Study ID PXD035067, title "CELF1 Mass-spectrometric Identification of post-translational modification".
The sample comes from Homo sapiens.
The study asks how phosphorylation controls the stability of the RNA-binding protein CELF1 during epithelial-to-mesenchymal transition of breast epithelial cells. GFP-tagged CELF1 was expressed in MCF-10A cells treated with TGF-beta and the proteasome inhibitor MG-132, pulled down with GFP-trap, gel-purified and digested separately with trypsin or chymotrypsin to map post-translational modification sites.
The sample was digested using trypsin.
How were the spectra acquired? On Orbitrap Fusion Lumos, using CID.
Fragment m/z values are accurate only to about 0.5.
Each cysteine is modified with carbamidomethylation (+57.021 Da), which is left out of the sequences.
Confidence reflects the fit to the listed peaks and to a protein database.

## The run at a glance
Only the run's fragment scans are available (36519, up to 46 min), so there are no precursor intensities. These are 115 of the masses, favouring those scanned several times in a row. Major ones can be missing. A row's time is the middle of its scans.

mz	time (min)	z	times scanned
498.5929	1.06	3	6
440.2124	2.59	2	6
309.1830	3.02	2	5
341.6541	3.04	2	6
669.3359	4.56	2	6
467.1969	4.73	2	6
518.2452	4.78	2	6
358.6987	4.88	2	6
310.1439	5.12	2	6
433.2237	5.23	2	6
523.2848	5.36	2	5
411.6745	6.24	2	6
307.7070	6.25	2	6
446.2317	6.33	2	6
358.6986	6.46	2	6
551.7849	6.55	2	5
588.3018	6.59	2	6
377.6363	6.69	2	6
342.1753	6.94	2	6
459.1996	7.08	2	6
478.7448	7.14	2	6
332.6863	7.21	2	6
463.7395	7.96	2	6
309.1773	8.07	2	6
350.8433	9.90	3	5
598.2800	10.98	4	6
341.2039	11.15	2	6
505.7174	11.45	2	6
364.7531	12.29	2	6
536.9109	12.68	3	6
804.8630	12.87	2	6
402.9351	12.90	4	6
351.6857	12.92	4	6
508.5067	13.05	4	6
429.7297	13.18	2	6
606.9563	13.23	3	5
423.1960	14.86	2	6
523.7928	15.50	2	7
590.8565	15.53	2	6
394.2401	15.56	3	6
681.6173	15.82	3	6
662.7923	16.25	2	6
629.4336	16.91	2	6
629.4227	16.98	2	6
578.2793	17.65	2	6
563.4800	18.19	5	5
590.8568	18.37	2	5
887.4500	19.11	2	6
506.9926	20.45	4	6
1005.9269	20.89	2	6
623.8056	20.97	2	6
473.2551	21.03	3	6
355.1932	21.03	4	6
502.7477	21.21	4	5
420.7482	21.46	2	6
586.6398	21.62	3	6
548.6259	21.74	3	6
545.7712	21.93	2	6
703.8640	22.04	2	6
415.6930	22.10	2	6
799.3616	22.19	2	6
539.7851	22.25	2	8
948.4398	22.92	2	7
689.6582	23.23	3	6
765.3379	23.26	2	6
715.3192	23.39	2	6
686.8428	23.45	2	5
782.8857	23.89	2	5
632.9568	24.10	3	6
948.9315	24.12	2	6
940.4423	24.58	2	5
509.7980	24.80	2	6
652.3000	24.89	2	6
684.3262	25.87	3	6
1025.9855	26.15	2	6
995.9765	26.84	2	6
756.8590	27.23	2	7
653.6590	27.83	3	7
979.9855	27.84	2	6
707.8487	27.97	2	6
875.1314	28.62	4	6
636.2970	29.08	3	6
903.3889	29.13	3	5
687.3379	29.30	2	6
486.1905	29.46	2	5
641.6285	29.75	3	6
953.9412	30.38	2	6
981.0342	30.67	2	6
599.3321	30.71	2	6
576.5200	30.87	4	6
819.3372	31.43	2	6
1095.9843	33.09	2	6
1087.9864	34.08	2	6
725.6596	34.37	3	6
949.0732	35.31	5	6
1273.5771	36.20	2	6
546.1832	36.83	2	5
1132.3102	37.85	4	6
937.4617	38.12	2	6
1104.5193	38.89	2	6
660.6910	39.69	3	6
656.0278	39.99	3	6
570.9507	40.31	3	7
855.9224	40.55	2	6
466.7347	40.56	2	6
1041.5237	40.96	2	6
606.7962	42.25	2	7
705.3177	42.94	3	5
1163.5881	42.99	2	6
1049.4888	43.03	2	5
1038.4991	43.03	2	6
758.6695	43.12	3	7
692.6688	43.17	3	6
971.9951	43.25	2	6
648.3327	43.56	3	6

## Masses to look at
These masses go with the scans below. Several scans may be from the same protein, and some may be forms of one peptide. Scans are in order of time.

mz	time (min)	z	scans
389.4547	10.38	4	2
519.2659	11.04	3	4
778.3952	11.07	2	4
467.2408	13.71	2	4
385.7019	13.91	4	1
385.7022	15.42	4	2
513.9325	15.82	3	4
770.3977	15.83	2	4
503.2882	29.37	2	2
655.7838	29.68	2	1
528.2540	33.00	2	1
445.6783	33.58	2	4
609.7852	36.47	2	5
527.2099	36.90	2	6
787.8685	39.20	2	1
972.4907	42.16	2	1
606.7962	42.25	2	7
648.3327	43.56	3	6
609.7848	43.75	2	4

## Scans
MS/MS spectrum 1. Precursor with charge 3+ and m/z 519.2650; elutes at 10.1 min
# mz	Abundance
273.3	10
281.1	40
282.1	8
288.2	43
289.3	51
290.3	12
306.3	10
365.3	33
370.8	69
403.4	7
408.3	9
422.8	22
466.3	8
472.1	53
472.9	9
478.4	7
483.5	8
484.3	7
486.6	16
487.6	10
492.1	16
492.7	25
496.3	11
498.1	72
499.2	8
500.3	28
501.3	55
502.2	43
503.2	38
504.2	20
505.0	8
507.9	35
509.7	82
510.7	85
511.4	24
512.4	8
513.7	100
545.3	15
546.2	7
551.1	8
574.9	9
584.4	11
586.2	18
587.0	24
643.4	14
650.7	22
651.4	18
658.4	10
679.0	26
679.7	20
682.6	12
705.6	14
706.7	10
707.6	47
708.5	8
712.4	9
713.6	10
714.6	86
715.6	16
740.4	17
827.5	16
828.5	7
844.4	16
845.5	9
Fragment matches: y3 at 408.3; y4 at 545.3; y4++ at 273.3; y5 at 658.4; y6++ at 365.3; y7 at 844.4; y7++ at 422.8; y10++ at 587.0; y11++ at 643.4; y12++ at 679.0; y13++ at 714.6; b6 at 584.4; b7 at 712.4; b8 at 827.5; b11++ at 574.9; b5-NH3 at 496.3; b13++ or y13-H2O++ at 705.6; p-H2O+++ at 513.7; b8 13C at 828.5; y7 13C at 845.5
Possible peptides:
  KAALEAQN[Deamidated]ALHNM[Oxidation]K - very likely, 95%
Source protein: CUGBP Elav-like family member 1 (CELF1, Q92879)

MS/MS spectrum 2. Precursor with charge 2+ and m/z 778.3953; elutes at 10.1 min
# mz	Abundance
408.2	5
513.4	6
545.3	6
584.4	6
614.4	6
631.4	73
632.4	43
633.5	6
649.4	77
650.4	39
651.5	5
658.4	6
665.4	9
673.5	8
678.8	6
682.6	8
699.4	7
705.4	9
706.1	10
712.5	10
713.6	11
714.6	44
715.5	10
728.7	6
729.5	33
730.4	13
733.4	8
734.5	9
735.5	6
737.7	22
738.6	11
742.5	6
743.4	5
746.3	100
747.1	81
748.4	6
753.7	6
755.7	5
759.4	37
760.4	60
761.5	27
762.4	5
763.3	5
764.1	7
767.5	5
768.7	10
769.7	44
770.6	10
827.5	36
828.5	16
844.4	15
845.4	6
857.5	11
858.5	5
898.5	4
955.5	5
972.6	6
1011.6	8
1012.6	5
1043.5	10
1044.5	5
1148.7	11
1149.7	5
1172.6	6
Same neutral mass as scan 1, in a different charge state and at about the same time. Recurring here: that scan's b6, b7, b8, y3, y4, y5, y7 and y13++.
Fragment matches: y3 at 408.2; y4 at 545.3; y5 at 658.4; y6 at 729.5; y7 at 844.4; y8 at 972.6; y9 at 1043.5; y10 at 1172.6; y13++ at 714.6; b5 at 513.4; b6 at 584.4; b7 at 712.5; b8 at 827.5; b9 at 898.5; b10 at 1011.6; b11 at 1148.7; y8-NH3 at 955.5; b13++ or y13-H2O++ at 705.4; p-H2O++ at 769.7; y6 13C at 730.4; b8 13C at 828.5; y7 13C at 845.4; b10 13C at 1012.6; y9 13C at 1044.5; b11 13C at 1149.7
Possible peptides:
  KAALEAQN[Deamidated]ALHNM[Oxidation]K - near certain, 98%
Source protein: CUGBP Elav-like family member 1 (CELF1, Q92879)

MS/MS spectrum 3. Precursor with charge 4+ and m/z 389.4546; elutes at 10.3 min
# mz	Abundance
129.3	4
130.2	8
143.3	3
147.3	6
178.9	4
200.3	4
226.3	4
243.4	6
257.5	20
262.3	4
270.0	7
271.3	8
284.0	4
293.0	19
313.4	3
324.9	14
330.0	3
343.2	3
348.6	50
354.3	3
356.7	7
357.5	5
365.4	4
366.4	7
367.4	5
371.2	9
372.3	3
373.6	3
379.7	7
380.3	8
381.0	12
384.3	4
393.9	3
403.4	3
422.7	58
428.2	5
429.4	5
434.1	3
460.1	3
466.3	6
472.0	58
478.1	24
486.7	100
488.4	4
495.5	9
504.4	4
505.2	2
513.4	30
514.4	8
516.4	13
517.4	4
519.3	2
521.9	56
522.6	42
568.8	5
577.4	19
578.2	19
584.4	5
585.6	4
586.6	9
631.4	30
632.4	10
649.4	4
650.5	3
Fragment matches: y8++ at 486.7; y8+++ at 324.9; y9++ at 521.9; y9+++ at 348.6; y10++ at 586.6; b2 at 200.3; b4 at 384.3; b5 at 513.4; b5++ at 257.5; b6 at 584.4; b6++ at 293.0; b12++ at 631.4; y10-H2O++ at 577.4; b5 13C at 514.4
Possible peptides:
  KAALEAQNALHNM[Oxidation]K - near certain, 99%
Source protein: CUGBP Elav-like family member 1 (CELF1, Q92879)

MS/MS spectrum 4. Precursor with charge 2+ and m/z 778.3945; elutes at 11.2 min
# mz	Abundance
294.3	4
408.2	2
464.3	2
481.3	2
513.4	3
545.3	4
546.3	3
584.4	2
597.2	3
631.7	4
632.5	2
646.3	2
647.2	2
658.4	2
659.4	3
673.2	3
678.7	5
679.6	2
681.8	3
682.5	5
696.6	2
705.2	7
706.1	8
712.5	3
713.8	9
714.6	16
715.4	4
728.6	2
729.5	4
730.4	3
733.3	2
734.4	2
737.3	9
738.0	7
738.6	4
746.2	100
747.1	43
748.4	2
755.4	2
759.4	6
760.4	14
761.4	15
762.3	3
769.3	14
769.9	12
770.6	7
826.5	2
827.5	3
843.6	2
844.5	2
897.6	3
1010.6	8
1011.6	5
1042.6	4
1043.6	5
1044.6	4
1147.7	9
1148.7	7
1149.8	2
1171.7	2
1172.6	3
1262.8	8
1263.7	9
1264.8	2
Same precursor as scan 2. A modification may sit on another residue here, which would move the fragments between the two sites. The peaks in common include scan 2's b5, b6, y9, y10 and y13++.
Fragment matches: y2 at 294.3; y5 at 659.4; y9 at 1043.6; y10 at 1172.6; y13++ at 714.6; b5 at 513.4; b6 at 584.4; b9 at 897.6; b10 at 1010.6; b11 at 1147.7; b12 at 1262.8; y7-NH3 at 827.5; p-H2O++ at 769.3; b10 13C at 1011.6; y9 13C at 1044.6; b11 13C at 1148.7
Possible peptides:
  KAALEAQNALHN[Deamidated]M[Oxidation]K - likely, 75%
  KAALEAQN[Deamidated]ALHNM[Oxidation]K - long shot, 10%
  KAALEAQ[Deamidated]NALHNM[Oxidation]K - long shot, 10%
Too few site-determining ions to place the modification firmly.
Source protein: CUGBP Elav-like family member 1 (CELF1, Q92879)

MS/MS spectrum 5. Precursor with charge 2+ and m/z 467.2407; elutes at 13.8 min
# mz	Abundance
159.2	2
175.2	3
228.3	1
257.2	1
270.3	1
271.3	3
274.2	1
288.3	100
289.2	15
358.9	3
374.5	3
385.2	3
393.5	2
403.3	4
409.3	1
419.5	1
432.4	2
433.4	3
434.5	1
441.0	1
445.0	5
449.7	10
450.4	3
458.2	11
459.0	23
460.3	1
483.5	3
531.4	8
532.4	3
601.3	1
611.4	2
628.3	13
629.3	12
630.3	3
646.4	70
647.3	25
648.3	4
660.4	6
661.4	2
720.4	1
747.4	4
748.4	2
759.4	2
Fragment matches: y1 at 175.2; y2 at 288.3; y5 at 660.4; y6 at 747.4; y6++ at 374.5; b5 at 646.4; b6 at 759.4; y2-NH3 at 271.3; b3-H2O at 385.2; b5-H2O at 628.3; y4 or b4 at 531.4; p-H2O++ at 458.2; b5 13C at 647.3; y5 13C at 661.4; y6 13C at 748.4
Possible peptides:
  WSEKDLR - near certain, 99%
Source protein: CUGBP Elav-like family member 1 (CELF1, Q92879)

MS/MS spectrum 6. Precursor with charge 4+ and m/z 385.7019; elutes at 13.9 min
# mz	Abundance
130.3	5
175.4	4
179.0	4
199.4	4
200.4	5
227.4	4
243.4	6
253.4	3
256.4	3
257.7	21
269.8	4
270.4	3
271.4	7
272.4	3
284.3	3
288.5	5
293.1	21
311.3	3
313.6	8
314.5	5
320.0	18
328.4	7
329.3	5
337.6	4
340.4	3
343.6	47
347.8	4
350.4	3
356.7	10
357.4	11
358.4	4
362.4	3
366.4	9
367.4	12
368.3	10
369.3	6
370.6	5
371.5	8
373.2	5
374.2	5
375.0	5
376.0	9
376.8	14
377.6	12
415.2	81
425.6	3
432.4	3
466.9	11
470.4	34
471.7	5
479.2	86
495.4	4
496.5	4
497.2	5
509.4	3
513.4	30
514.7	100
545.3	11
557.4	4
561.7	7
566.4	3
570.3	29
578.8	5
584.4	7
Against scan 3, the neutral mass is about 15.01 Da lighter. Shared peaks include scan 3's b5, b6 and b6++. Moved by the same mass, divided by the ion's charge: scan 3's y8++ to 479.2, y9++ to 514.7, y9+++ to 343.6.
Fragment matches: y7++ at 415.2; y8++ at 479.2; y9++ at 514.7; y9+++ at 343.6; b5 at 513.4; b6 at 584.4; b6++ at 293.1; b7++ at 356.7; b4-H2O at 366.4; b4-NH3 at 367.4
Possible peptides:
  KAALEAQN[Deamidated]ALHNMK - likely, 65%
  KAALEAQNALHN[Deamidated]MK - long shot, 25%
Too few site-determining ions to place the modification firmly.
Source protein: CUGBP Elav-like family member 1 (CELF1, Q92879)

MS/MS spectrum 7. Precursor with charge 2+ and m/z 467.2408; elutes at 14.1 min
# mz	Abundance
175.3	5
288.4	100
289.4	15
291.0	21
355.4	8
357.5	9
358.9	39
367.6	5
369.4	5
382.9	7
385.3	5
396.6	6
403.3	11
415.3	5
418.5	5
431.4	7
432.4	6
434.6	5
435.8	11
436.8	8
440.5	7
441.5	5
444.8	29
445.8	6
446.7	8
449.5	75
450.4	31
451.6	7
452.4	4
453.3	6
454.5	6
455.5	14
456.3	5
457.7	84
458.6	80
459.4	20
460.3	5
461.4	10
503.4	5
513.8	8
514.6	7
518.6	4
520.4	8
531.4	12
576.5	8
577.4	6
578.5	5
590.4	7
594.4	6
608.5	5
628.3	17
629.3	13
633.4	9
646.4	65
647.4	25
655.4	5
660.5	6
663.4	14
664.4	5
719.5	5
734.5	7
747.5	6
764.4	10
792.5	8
The same precursor as scan 5 and at about the same time. Recurring here: scan 5's b5, y1, y2, y5 and y6.
Fragment matches: y1 at 175.3; y2 at 288.4; y5 at 660.5; y6 at 747.5; b5 at 646.4; b5-H2O at 628.3; a4 at 503.4; y3 or b3 at 403.3; y4 or b4 at 531.4; p-H2O++ at 457.7; b5 13C at 647.4
Possible peptides:
  WSEKDLR - near certain, 98%
Source protein: CUGBP Elav-like family member 1 (CELF1, Q92879)

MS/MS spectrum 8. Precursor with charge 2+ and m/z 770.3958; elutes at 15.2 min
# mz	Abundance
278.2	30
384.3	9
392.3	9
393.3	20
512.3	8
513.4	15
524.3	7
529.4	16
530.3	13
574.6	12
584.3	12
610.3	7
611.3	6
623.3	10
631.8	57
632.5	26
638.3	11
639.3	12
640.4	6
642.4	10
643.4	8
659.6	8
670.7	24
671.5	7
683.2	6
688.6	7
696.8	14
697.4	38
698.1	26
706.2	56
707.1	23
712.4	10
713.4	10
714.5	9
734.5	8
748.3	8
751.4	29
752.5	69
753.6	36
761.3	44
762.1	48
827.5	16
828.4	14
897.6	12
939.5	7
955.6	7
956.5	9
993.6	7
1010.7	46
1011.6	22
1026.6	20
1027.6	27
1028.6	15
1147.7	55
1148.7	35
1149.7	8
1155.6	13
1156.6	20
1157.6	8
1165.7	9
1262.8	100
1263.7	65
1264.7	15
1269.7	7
Against scan 1, the neutral mass is about 16.00 Da lighter. Recurring here: that scan's b6, b7 and b11++. Shifted by that mass, divided by the ion's charge: scan 1's y7 to 828.4, y13++ to 706.2.
Fragment matches: y2 at 278.2; y3 at 393.3; y4 at 530.3; y5 at 643.4; y6 at 714.5; y7 at 828.4; y8 at 956.5; y9 at 1027.6; y10 at 1156.6; y11 at 1269.7; y13++ at 706.2; b4 at 384.3; b5 at 513.4; b6 at 584.3; b7 at 712.4; b9 at 897.6; b10 at 1010.7; b11 at 1147.7; b11++ at 574.6; b12 at 1262.8; y4-H2O at 512.3; y8-NH3 at 939.5; b10-NH3 at 993.6; p-H2O++ at 761.3; b10 13C at 1011.6; y9 13C at 1028.6; b11 13C at 1148.7; y10 13C at 1157.6; b12 13C at 1263.7
Possible peptides:
  KAALEAQNALHN[Deamidated]MK - very likely, 90%
  KAALEAQN[Deamidated]ALHNMK - long shot, 10%
Too few site-determining ions to place the modification firmly.
Source protein: CUGBP Elav-like family member 1 (CELF1, Q92879)

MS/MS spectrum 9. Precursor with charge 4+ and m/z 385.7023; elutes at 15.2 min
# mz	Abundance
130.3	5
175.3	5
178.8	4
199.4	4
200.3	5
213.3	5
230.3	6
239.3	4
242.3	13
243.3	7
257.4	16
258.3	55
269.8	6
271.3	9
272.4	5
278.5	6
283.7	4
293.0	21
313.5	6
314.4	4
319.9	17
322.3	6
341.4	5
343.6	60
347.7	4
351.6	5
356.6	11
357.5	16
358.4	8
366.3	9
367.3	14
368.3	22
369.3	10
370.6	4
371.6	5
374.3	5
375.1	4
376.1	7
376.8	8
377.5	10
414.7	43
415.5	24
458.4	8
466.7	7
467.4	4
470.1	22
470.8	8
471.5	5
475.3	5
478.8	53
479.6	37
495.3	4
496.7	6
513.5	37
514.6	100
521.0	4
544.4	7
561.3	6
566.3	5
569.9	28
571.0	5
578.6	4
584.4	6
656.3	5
Against scan 3, the neutral mass is about 15.01 Da lighter. The peaks in common include scan 3's b2, b5, b5++, b6 and b6++. Moved by the same mass, divided by the ion's charge: scan 3's y8++ to 478.8, y8+++ to 319.9, y9++ to 514.6, y9+++ to 343.6.
Fragment matches: y7++ at 414.7; y8++ at 478.8; y8+++ at 319.9; y9++ at 514.6; y9+++ at 343.6; b2 at 200.3; b3 at 271.3; b5 at 513.5; b5++ at 257.4; b6 at 584.4; b6++ at 293.0; b7++ at 356.6; y10-H2O++ at 569.9; b4-H2O at 366.3; b4-NH3 at 367.3; b5-H2O at 495.3
Possible peptides:
  KAALEAQNALHN[Deamidated]MK - likely, 70%
  KAALEAQN[Deamidated]ALHNMK - long shot, 25%
Too few site-determining ions to place the modification firmly.
Source protein: CUGBP Elav-like family member 1 (CELF1, Q92879)

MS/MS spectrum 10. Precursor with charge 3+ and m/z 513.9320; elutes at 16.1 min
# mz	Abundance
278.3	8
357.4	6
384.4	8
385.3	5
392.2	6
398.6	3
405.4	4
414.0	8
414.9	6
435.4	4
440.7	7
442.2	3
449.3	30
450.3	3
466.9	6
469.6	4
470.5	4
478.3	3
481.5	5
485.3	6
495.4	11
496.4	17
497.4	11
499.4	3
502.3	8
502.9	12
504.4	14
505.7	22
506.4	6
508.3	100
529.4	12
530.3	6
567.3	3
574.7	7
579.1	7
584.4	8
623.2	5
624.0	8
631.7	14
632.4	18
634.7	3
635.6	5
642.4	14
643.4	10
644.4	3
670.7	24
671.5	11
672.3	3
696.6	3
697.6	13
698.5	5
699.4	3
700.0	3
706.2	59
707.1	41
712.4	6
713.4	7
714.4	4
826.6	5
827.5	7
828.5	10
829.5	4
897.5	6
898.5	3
The same neutral mass as scan 8, in a different charge state. A modification may sit on another residue here, which would move the fragments between the two sites. Shared peaks include scan 8's b4, b6, b7, y2, y7 and y13++.
Fragment matches: y2 at 278.3; y3 at 392.2; y4 at 529.4; y5 at 642.4; y6 at 713.4; y7 at 828.5; y11++ at 635.6; y12++ at 670.7; y13++ at 706.2; b4 at 384.4; b6 at 584.4; b7 at 712.4; b8 at 827.5; b9++ at 449.3; b12++ at 631.7; b5-H2O at 495.4; b5-NH3 at 496.4; b13++ or y13-H2O++ at 697.6; p-H2O+++ at 508.3; y6 13C at 714.4; y7 13C at 829.5
Possible peptides:
  KAALEAQN[Deamidated]ALHNMK - very likely, 90%
Source protein: CUGBP Elav-like family member 1 (CELF1, Q92879)

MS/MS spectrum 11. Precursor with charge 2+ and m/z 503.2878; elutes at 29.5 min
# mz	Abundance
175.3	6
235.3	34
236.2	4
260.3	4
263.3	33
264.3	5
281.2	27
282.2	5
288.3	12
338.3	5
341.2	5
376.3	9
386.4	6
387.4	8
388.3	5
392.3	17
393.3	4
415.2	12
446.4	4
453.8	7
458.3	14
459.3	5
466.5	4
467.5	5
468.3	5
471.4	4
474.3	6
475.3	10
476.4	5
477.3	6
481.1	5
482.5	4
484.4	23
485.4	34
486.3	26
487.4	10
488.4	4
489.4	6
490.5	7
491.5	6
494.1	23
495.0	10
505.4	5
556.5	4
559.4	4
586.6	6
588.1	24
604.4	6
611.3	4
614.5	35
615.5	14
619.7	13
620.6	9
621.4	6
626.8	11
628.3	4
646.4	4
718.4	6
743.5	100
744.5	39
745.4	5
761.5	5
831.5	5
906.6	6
Fragment matches: y1 at 175.3; y2 at 288.3; y3 at 387.4; y5 at 614.5; y6 at 743.5; y7 at 906.6; b2 at 263.3; b3 at 392.3; b4 at 505.4; b6 at 718.4; b7 at 831.5; y4-NH3 at 484.4; a2 at 235.3; b3 13C at 393.3; y5 13C at 615.5; y6 13C at 744.5
Possible peptides:
  VYEINVLR - near certain, 99%
Source protein: CUGBP Elav-like family member 1 (CELF1, Q92879)

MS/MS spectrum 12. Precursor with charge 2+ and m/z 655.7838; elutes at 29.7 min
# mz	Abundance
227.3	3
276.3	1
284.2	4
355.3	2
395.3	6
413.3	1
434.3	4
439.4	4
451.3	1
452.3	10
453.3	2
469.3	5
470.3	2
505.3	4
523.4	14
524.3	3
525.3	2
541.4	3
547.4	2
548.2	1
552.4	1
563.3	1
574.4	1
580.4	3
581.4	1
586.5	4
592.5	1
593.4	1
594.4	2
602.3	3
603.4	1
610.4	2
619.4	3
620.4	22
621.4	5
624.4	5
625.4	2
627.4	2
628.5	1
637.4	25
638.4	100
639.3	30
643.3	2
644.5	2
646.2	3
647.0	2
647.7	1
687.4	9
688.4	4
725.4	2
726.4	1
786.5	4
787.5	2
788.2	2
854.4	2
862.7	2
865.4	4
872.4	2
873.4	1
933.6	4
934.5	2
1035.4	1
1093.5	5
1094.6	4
Fragment matches: y2 at 276.3; y3 at 439.4; y4 at 586.5; y5 at 687.4; y6 at 786.5; y7 at 933.6; y8 at 1093.5; y8++ at 547.4; b5 at 624.4; b6 at 725.4; b7 at 872.4; b5 13C at 625.4; y5 13C at 688.4; b6 13C at 726.4; y6 13C at 787.5; b7 13C at 873.4; y7 13C at 934.5; y8 13C at 1094.6
Possible peptides:
  GCCFVTFYTR - very likely, 90%
Source protein: CUGBP Elav-like family member 1 (CELF1, Q92879) (or a close relative)

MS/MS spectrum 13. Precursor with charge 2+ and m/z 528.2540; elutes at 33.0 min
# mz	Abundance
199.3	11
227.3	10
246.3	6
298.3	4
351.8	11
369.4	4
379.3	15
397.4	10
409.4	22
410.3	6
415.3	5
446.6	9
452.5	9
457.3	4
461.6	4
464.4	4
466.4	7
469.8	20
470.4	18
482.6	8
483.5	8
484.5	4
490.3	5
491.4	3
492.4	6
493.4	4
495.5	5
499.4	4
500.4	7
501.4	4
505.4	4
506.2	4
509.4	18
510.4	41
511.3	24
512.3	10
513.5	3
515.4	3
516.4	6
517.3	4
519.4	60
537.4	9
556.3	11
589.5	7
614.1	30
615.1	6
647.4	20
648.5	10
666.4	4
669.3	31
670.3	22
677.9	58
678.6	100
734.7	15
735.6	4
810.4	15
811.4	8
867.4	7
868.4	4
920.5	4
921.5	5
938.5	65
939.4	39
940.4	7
Fragment matches: y3 at 246.3; y4 at 409.4; y5 at 537.4; y6 at 666.4; b5 at 647.4; b6 at 810.4; b7 at 867.4; b8 at 938.5; b8-H2O at 920.5; b8-NH3 at 921.5; y4 13C at 410.3; b5 13C at 648.5; b6 13C at 811.4; b7 13C at 868.4; b8 13C at 939.4
Possible peptides:
  ELFEQYGAV - near certain, 99%
Source protein: CUGBP Elav-like family member 1 (CELF1, Q92879)

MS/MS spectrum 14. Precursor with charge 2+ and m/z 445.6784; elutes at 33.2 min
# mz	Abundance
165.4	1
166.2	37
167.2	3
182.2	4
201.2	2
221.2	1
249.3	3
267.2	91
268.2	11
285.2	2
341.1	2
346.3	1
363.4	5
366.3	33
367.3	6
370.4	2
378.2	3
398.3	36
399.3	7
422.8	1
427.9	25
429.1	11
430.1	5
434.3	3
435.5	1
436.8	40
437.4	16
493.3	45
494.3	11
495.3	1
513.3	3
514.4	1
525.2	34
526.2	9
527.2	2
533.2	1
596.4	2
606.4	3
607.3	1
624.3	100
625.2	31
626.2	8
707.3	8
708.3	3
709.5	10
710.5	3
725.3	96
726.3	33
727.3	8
Against scan 12, the neutral mass is about 420.21 Da lighter. The peaks in common include that scan's b5 and b6. Moved by the same mass: that scan's y4 to 166.2 (y1 here), y5 to 267.2 (y2 here), y6 to 366.3 (y3 here), y7 to 513.3 (y4 here).
Fragment matches: y1 at 166.2; y2 at 267.2; y3 at 366.3; y4 at 513.3; b3 at 378.2; b4 at 525.2; b5 at 624.3; b6 at 725.3; y2-H2O at 249.3; b6-H2O at 707.3; p-H2O++ at 436.8; y3 13C at 367.3; y4 13C at 514.4; b4 13C at 526.2; b5 13C at 625.2; b6 13C at 726.3
Possible peptides:
  GCCFVTF - very likely, 95%
Source protein: CUGBP Elav-like family member 1 (CELF1, Q92879) (or a close relative)

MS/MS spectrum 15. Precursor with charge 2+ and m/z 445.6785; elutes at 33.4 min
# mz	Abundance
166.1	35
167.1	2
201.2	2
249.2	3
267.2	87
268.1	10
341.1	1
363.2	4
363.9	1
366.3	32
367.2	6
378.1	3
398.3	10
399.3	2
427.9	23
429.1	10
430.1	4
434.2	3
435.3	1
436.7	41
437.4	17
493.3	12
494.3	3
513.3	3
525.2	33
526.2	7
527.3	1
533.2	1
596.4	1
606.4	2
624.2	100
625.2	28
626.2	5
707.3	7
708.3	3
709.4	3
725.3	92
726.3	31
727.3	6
The same precursor as scan 14 and at about the same time. Recurring here: that scan's b3, b4, b5, b6, y1, y2, y3 and y4.
Fragment matches: y1 at 166.1; y2 at 267.2; y3 at 366.3; y4 at 513.3; b3 at 378.1; b4 at 525.2; b5 at 624.2; b6 at 725.3; y2-H2O at 249.2; b6-H2O at 707.3; p-H2O++ at 436.7; y3 13C at 367.2; b4 13C at 526.2; b5 13C at 625.2; b6 13C at 726.3
Possible peptides:
  GCCFVTF - near certain, 98%
Source protein: CUGBP Elav-like family member 1 (CELF1, Q92879) (or a close relative)

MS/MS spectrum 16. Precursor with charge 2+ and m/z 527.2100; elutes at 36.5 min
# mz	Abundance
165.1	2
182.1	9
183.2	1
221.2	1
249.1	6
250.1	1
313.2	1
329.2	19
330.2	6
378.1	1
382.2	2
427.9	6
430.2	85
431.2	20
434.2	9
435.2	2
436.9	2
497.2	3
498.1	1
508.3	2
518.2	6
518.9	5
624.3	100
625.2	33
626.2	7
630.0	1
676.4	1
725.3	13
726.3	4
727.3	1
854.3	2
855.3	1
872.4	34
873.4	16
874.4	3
Against scan 15, the neutral mass is about 163.06 Da heavier. Recurring here: that scan's b3, b5 and b6. Moved by the same mass: that scan's y1 to 329.2 (y2 here), y2 to 430.2 (y3 here).
Fragment matches: y1 at 182.1; y2 at 329.2; y3 at 430.2; b3 at 378.1; b5 at 624.3; b6 at 725.3; b7 at 872.4; b7-H2O at 854.3; a4 at 497.2; p-H2O++ at 518.2; y3 13C at 431.2; b5 13C at 625.2; b6 13C at 726.3; b7-H2O 13C at 855.3; b7 13C at 873.4
Possible peptides:
  GCCFVTFY - near certain, 98%
Source protein: CUGBP Elav-like family member 1 (CELF1, Q92879) (or a close relative)

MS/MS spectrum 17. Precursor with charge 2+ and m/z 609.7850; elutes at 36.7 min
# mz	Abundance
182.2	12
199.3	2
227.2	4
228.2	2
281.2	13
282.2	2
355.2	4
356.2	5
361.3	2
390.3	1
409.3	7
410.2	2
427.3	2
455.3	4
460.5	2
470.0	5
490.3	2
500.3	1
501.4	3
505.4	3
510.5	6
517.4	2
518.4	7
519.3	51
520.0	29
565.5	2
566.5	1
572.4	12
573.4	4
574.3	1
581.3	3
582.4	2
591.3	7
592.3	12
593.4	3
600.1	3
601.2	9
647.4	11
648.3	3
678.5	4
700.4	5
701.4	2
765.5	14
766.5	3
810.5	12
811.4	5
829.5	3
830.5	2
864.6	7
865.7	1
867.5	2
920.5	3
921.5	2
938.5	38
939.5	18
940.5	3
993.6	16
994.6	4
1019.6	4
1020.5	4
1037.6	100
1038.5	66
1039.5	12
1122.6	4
Compared with scan 13, the neutral mass is about 163.06 Da heavier. Shared peaks include that scan's b5, b6, b7 and b8. Moved by the same mass: scan 13's y3 to 409.3 (y4 here), y4 to 572.4 (y5 here), y5 to 700.4 (y6 here), y6 to 829.5 (y7 here).
Fragment matches: y1 at 182.2; y2 at 281.2; y4 at 409.3; y5 at 572.4; y6 at 700.4; y7 at 829.5; b3 at 390.3; b4 at 519.3; b5 at 647.4; b6 at 810.5; b7 at 867.5; b8 at 938.5; b9 at 1037.6; b4-H2O at 501.4; b8-H2O at 920.5; b9-H2O at 1019.6; p-H2O++ at 601.2; y4 13C at 410.2; y5 13C at 573.4; b5 13C at 648.3; y6 13C at 701.4; y7 13C at 830.5; b8 13C at 939.5; b9 13C at 1038.5
Possible peptides:
  ELFEQYGAVY - near certain, 99%
Source protein: CUGBP Elav-like family member 1 (CELF1, Q92879)

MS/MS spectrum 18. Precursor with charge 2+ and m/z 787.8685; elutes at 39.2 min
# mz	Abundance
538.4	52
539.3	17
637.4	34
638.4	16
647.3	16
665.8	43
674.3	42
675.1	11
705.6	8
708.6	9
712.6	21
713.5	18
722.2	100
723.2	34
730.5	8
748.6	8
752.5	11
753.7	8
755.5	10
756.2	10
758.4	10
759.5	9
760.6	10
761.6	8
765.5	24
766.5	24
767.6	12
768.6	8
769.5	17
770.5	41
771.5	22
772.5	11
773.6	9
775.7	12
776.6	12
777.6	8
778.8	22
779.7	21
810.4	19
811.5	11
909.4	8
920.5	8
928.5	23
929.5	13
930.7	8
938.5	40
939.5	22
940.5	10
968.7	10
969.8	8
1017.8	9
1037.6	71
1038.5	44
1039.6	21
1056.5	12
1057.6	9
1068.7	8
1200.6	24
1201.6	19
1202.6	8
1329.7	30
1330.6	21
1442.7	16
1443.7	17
Against scan 17, this peptide measures about 356.17 Da heavier. The peaks in common include scan 17's b5, b6, b8 and b9. Shifted by that mass: scan 17's y1 to 538.4 (y4 here), y2 to 637.4 (y5 here), y4 to 765.5 (y7 here), y5 to 928.5 (y8 here), y6 to 1056.5 (y9 here).
Fragment matches: y4 at 538.4; y5 at 637.4; y7 at 765.5; y8 at 928.5; y9 at 1056.5; b5 at 647.3; b6 at 810.4; b8 at 938.5; b9 at 1037.6; b10 at 1200.6; b11 at 1329.7; b12 at 1442.7; b8-H2O at 920.5; y4 13C at 539.3; y5 13C at 638.4; b6 13C at 811.5; y8 13C at 929.5; b8 13C at 939.5; b9 13C at 1038.5; y9 13C at 1057.6; b10 13C at 1201.6; b11 13C at 1330.6; b12 13C at 1443.7
Possible peptides:
  ELFEQYGAVYEIN - near certain, 99%
Source protein: CUGBP Elav-like family member 1 (CELF1, Q92879)

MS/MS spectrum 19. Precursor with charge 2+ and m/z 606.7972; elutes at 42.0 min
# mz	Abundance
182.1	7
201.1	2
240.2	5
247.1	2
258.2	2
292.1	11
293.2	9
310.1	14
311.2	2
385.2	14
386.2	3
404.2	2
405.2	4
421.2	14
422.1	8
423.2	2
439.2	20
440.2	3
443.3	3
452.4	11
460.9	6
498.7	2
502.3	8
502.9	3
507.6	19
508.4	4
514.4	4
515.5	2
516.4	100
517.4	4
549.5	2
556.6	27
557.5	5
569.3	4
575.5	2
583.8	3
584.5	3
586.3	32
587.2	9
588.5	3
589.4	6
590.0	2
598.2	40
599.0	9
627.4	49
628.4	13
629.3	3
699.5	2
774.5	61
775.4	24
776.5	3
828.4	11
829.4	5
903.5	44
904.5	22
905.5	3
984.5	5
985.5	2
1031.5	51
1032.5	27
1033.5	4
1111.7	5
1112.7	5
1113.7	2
Fragment matches: y1 at 182.1; y2 at 310.1; y3 at 439.2; y4 at 586.3; y5 at 699.5; y6 at 828.4; y7 at 984.5; y8++ at 549.5; b3 at 385.2; b4 at 514.4; b5 at 627.4; b6 at 774.5; b7 at 903.5; b7++ at 452.4; b8 at 1031.5; b8++ at 516.4; y2-H2O at 292.1; y3-H2O at 421.2; y4-NH3 at 569.3; a2 at 201.1; p-H2O++ at 598.2; b3 13C at 386.2; y3 13C at 440.2; y4 13C at 587.2; b5 13C at 628.4; b6 13C at 775.4; y6 13C at 829.4; b7 13C at 904.5; y7 13C at 985.5; b8 13C at 1032.5
Possible peptides:
  DLRELFEQY - near certain, 99%
Source protein: CUGBP Elav-like family member 1 (CELF1, Q92879)

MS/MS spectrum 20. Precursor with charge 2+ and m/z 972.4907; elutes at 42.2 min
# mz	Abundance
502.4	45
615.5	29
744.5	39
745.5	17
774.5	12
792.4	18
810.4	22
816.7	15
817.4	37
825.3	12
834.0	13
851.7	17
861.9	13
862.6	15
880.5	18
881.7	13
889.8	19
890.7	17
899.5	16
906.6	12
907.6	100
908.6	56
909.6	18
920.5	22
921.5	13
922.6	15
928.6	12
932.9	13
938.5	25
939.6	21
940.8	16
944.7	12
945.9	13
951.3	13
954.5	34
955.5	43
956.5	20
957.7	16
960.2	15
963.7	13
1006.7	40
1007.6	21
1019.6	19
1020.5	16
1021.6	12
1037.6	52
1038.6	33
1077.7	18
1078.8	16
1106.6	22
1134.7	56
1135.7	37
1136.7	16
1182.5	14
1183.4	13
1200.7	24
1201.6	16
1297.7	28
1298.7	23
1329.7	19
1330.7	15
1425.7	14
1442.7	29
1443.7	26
Relative to scan 18, the neutral mass is about 369.24 Da heavier. The peaks in common include scan 18's b6, b8, b9, b10, b11 and b12. Moved by the same mass: that scan's y4 to 907.6 (y7 here), y5 to 1006.7 (y8 here), y7 to 1134.7 (y10 here), y8 to 1297.7 (y11 here).
Fragment matches: y4 at 502.4; y5 at 615.5; y6 at 744.5; y7 at 907.6; y8 at 1006.7; y9 at 1077.7; y10 at 1134.7; y11 at 1297.7; y14++ at 851.7; b6 at 810.4; b8 at 938.5; b9 at 1037.6; b10 at 1200.7; b11 at 1329.7; b12 at 1442.7; b6-H2O at 792.4; b8-H2O at 920.5; b9-H2O at 1019.6; b10-H2O at 1182.5; y12 or b12-NH3 at 1425.7; p-H2O++ at 963.7; y6 13C at 745.5; y7 13C at 908.6; y8 13C at 1007.6; b9 13C at 1038.6; y10 13C at 1135.7; b10 13C at 1201.6; y11 13C at 1298.7; b11 13C at 1330.7; b12 13C at 1443.7
Possible peptides:
  ELFEQYGAVYEIN[Deamidated]VLR - very likely, 95%
Source protein: CUGBP Elav-like family member 1 (CELF1, Q92879)

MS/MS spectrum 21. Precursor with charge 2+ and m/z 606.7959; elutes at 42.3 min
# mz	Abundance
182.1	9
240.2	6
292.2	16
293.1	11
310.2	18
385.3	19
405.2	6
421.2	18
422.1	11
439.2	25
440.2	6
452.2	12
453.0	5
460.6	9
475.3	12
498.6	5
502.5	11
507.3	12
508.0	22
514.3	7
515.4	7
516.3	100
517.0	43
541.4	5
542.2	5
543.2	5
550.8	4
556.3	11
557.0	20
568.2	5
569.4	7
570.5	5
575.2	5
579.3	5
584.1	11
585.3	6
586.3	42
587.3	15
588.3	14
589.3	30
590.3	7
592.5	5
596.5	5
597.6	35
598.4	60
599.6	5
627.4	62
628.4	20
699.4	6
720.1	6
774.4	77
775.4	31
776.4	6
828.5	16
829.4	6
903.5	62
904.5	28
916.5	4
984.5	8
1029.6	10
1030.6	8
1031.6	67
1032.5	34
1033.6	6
The same precursor as scan 19 and at about the same time. Recurring here: scan 19's b8++, y1, y2, y3, y4, y5, y6 and y7.
Fragment matches: y1 at 182.1; y2 at 310.2; y3 at 439.2; y4 at 586.3; y5 at 699.4; y6 at 828.5; y7 at 984.5; b3 at 385.3; b4 at 514.3; b5 at 627.4; b6 at 774.4; b7 at 903.5; b8 at 1031.6; b8++ at 516.3; y2-H2O at 292.2; y3-H2O at 421.2; y4-H2O at 568.2; p-H2O++ at 597.6; y3 13C at 440.2; y4 13C at 587.3; b5 13C at 628.4; b6 13C at 775.4; y6 13C at 829.4; b7 13C at 904.5; b8 13C at 1032.5
Possible peptides:
  DLRELFEQY - near certain, 99%
Source protein: CUGBP Elav-like family member 1 (CELF1, Q92879)

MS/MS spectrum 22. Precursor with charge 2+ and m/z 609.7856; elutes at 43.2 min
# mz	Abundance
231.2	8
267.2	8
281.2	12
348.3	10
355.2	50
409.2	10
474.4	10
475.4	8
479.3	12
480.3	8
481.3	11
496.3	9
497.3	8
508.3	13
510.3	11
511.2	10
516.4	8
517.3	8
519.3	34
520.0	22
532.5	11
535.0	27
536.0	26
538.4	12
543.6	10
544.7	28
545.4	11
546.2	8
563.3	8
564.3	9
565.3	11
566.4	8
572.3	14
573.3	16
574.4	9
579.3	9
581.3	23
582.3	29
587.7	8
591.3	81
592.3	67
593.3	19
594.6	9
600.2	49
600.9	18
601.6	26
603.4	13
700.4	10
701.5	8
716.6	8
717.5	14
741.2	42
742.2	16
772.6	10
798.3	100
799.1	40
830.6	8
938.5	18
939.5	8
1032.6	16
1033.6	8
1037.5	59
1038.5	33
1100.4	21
Fragment matches: y2 at 281.2; y4 at 409.2; y5 at 572.3; y6 at 700.4; b4 at 519.3; b8 at 938.5; b9 at 1037.5; p-H2O++ at 600.9; b8 13C at 939.5; b9 13C at 1038.5
Possible peptides:
  ELFEQYGAVY - toss-up, 40%
Source protein: CUGBP Elav-like family member 1 (CELF1, Q92879), if the peptide is right

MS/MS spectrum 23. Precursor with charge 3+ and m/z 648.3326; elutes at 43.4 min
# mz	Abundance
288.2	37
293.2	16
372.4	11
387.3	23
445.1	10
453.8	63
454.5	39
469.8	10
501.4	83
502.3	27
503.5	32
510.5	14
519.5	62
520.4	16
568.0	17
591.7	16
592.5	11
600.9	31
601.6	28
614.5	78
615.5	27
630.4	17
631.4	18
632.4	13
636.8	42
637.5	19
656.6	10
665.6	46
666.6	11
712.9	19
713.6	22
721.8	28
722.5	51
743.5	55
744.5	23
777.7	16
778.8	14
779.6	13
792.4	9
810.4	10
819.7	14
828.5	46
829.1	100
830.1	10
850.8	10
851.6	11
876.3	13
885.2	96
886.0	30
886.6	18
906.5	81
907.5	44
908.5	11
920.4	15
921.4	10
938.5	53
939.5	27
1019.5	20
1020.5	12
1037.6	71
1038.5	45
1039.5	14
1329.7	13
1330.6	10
Compared with scan 20, this peptide measures about 0.99 Da lighter. The peaks in common include scan 20's b6, b8, b9 and b11.
Fragment matches: y2 at 288.2; y3 at 387.3; y4 at 501.4; y5 at 614.5; y6 at 743.5; y7 at 906.5; y7++ at 453.8; y8++ at 503.5; y13++ at 777.7; b6 at 810.4; b8 at 938.5; b8++ at 469.8; b9 at 1037.6; b9++ at 519.5; b10++ at 600.9; b11 at 1329.7; b11++ at 665.6; b12++ at 721.8; b14++ at 828.5; b15++ at 885.2; b5-NH3 at 630.4; b6-H2O at 792.4; b8-H2O at 920.4; b9-H2O at 1019.5; b9-H2O++ at 510.5; b11-H2O++ at 656.6; y6++ or b3-H2O at 372.4; y12++ or b12-H2O++ at 712.9; y4 13C at 502.3; y5 13C at 615.5; y6 13C at 744.5; b8-H2O 13C at 921.4; b8 13C at 939.5; b9-H2O 13C at 1020.5; b9 13C at 1038.5; b11 13C at 1330.6
Possible peptides:
  ELFEQYGAVYEINVLR - near certain, 99%
Source protein: CUGBP Elav-like family member 1 (CELF1, Q92879)

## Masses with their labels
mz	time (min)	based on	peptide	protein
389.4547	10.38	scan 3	KAALEAQNALHNM[Oxidation]K	CELF1
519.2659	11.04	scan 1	KAALEAQN[Deamidated]ALHNM[Oxidation]K	CELF1
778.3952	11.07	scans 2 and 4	KAALEAQN[Deamidated]ALHNM[Oxidation]K	CELF1
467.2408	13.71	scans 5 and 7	WSEKDLR	CELF1
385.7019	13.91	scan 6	KAALEAQN[Deamidated]ALHNMK (site uncertain)	CELF1
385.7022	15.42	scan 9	KAALEAQNALHN[Deamidated]MK (site uncertain)	CELF1
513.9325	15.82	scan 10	KAALEAQN[Deamidated]ALHNMK	CELF1
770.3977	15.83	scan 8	KAALEAQNALHN[Deamidated]MK (site uncertain)	CELF1
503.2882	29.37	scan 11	VYEINVLR	CELF1
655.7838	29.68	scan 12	GCCFVTFYTR	CELF1 (or a close relative)
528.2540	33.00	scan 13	ELFEQYGAV	CELF1
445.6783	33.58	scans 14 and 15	GCCFVTF	CELF1 (or a close relative)
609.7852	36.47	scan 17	ELFEQYGAVY	CELF1
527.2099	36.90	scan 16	GCCFVTFY	CELF1 (or a close relative)
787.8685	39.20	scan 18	ELFEQYGAVYEIN	CELF1
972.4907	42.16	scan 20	ELFEQYGAVYEIN[Deamidated]VLR	CELF1
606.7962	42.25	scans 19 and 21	DLRELFEQY	CELF1
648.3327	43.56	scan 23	ELFEQYGAVYEINVLR	CELF1
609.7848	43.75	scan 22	ELFEQYGAVY (only a guess)	CELF1, if the peptide is right

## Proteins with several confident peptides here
- Scans 1, 2, 3, 4, 5, 6, 7, 8, 9, 10, 11, 12, 13, 14, 15, 16, 17, 18, 19, 20, 21 and 23: 11 peptides of CUGBP Elav-like family member 1 (CELF1, Q92879). These scans cover residues 27-49 and 60-83 of its 486 residues. 3 of the peptides could also come from a close relative. Scan 22 may belong here too.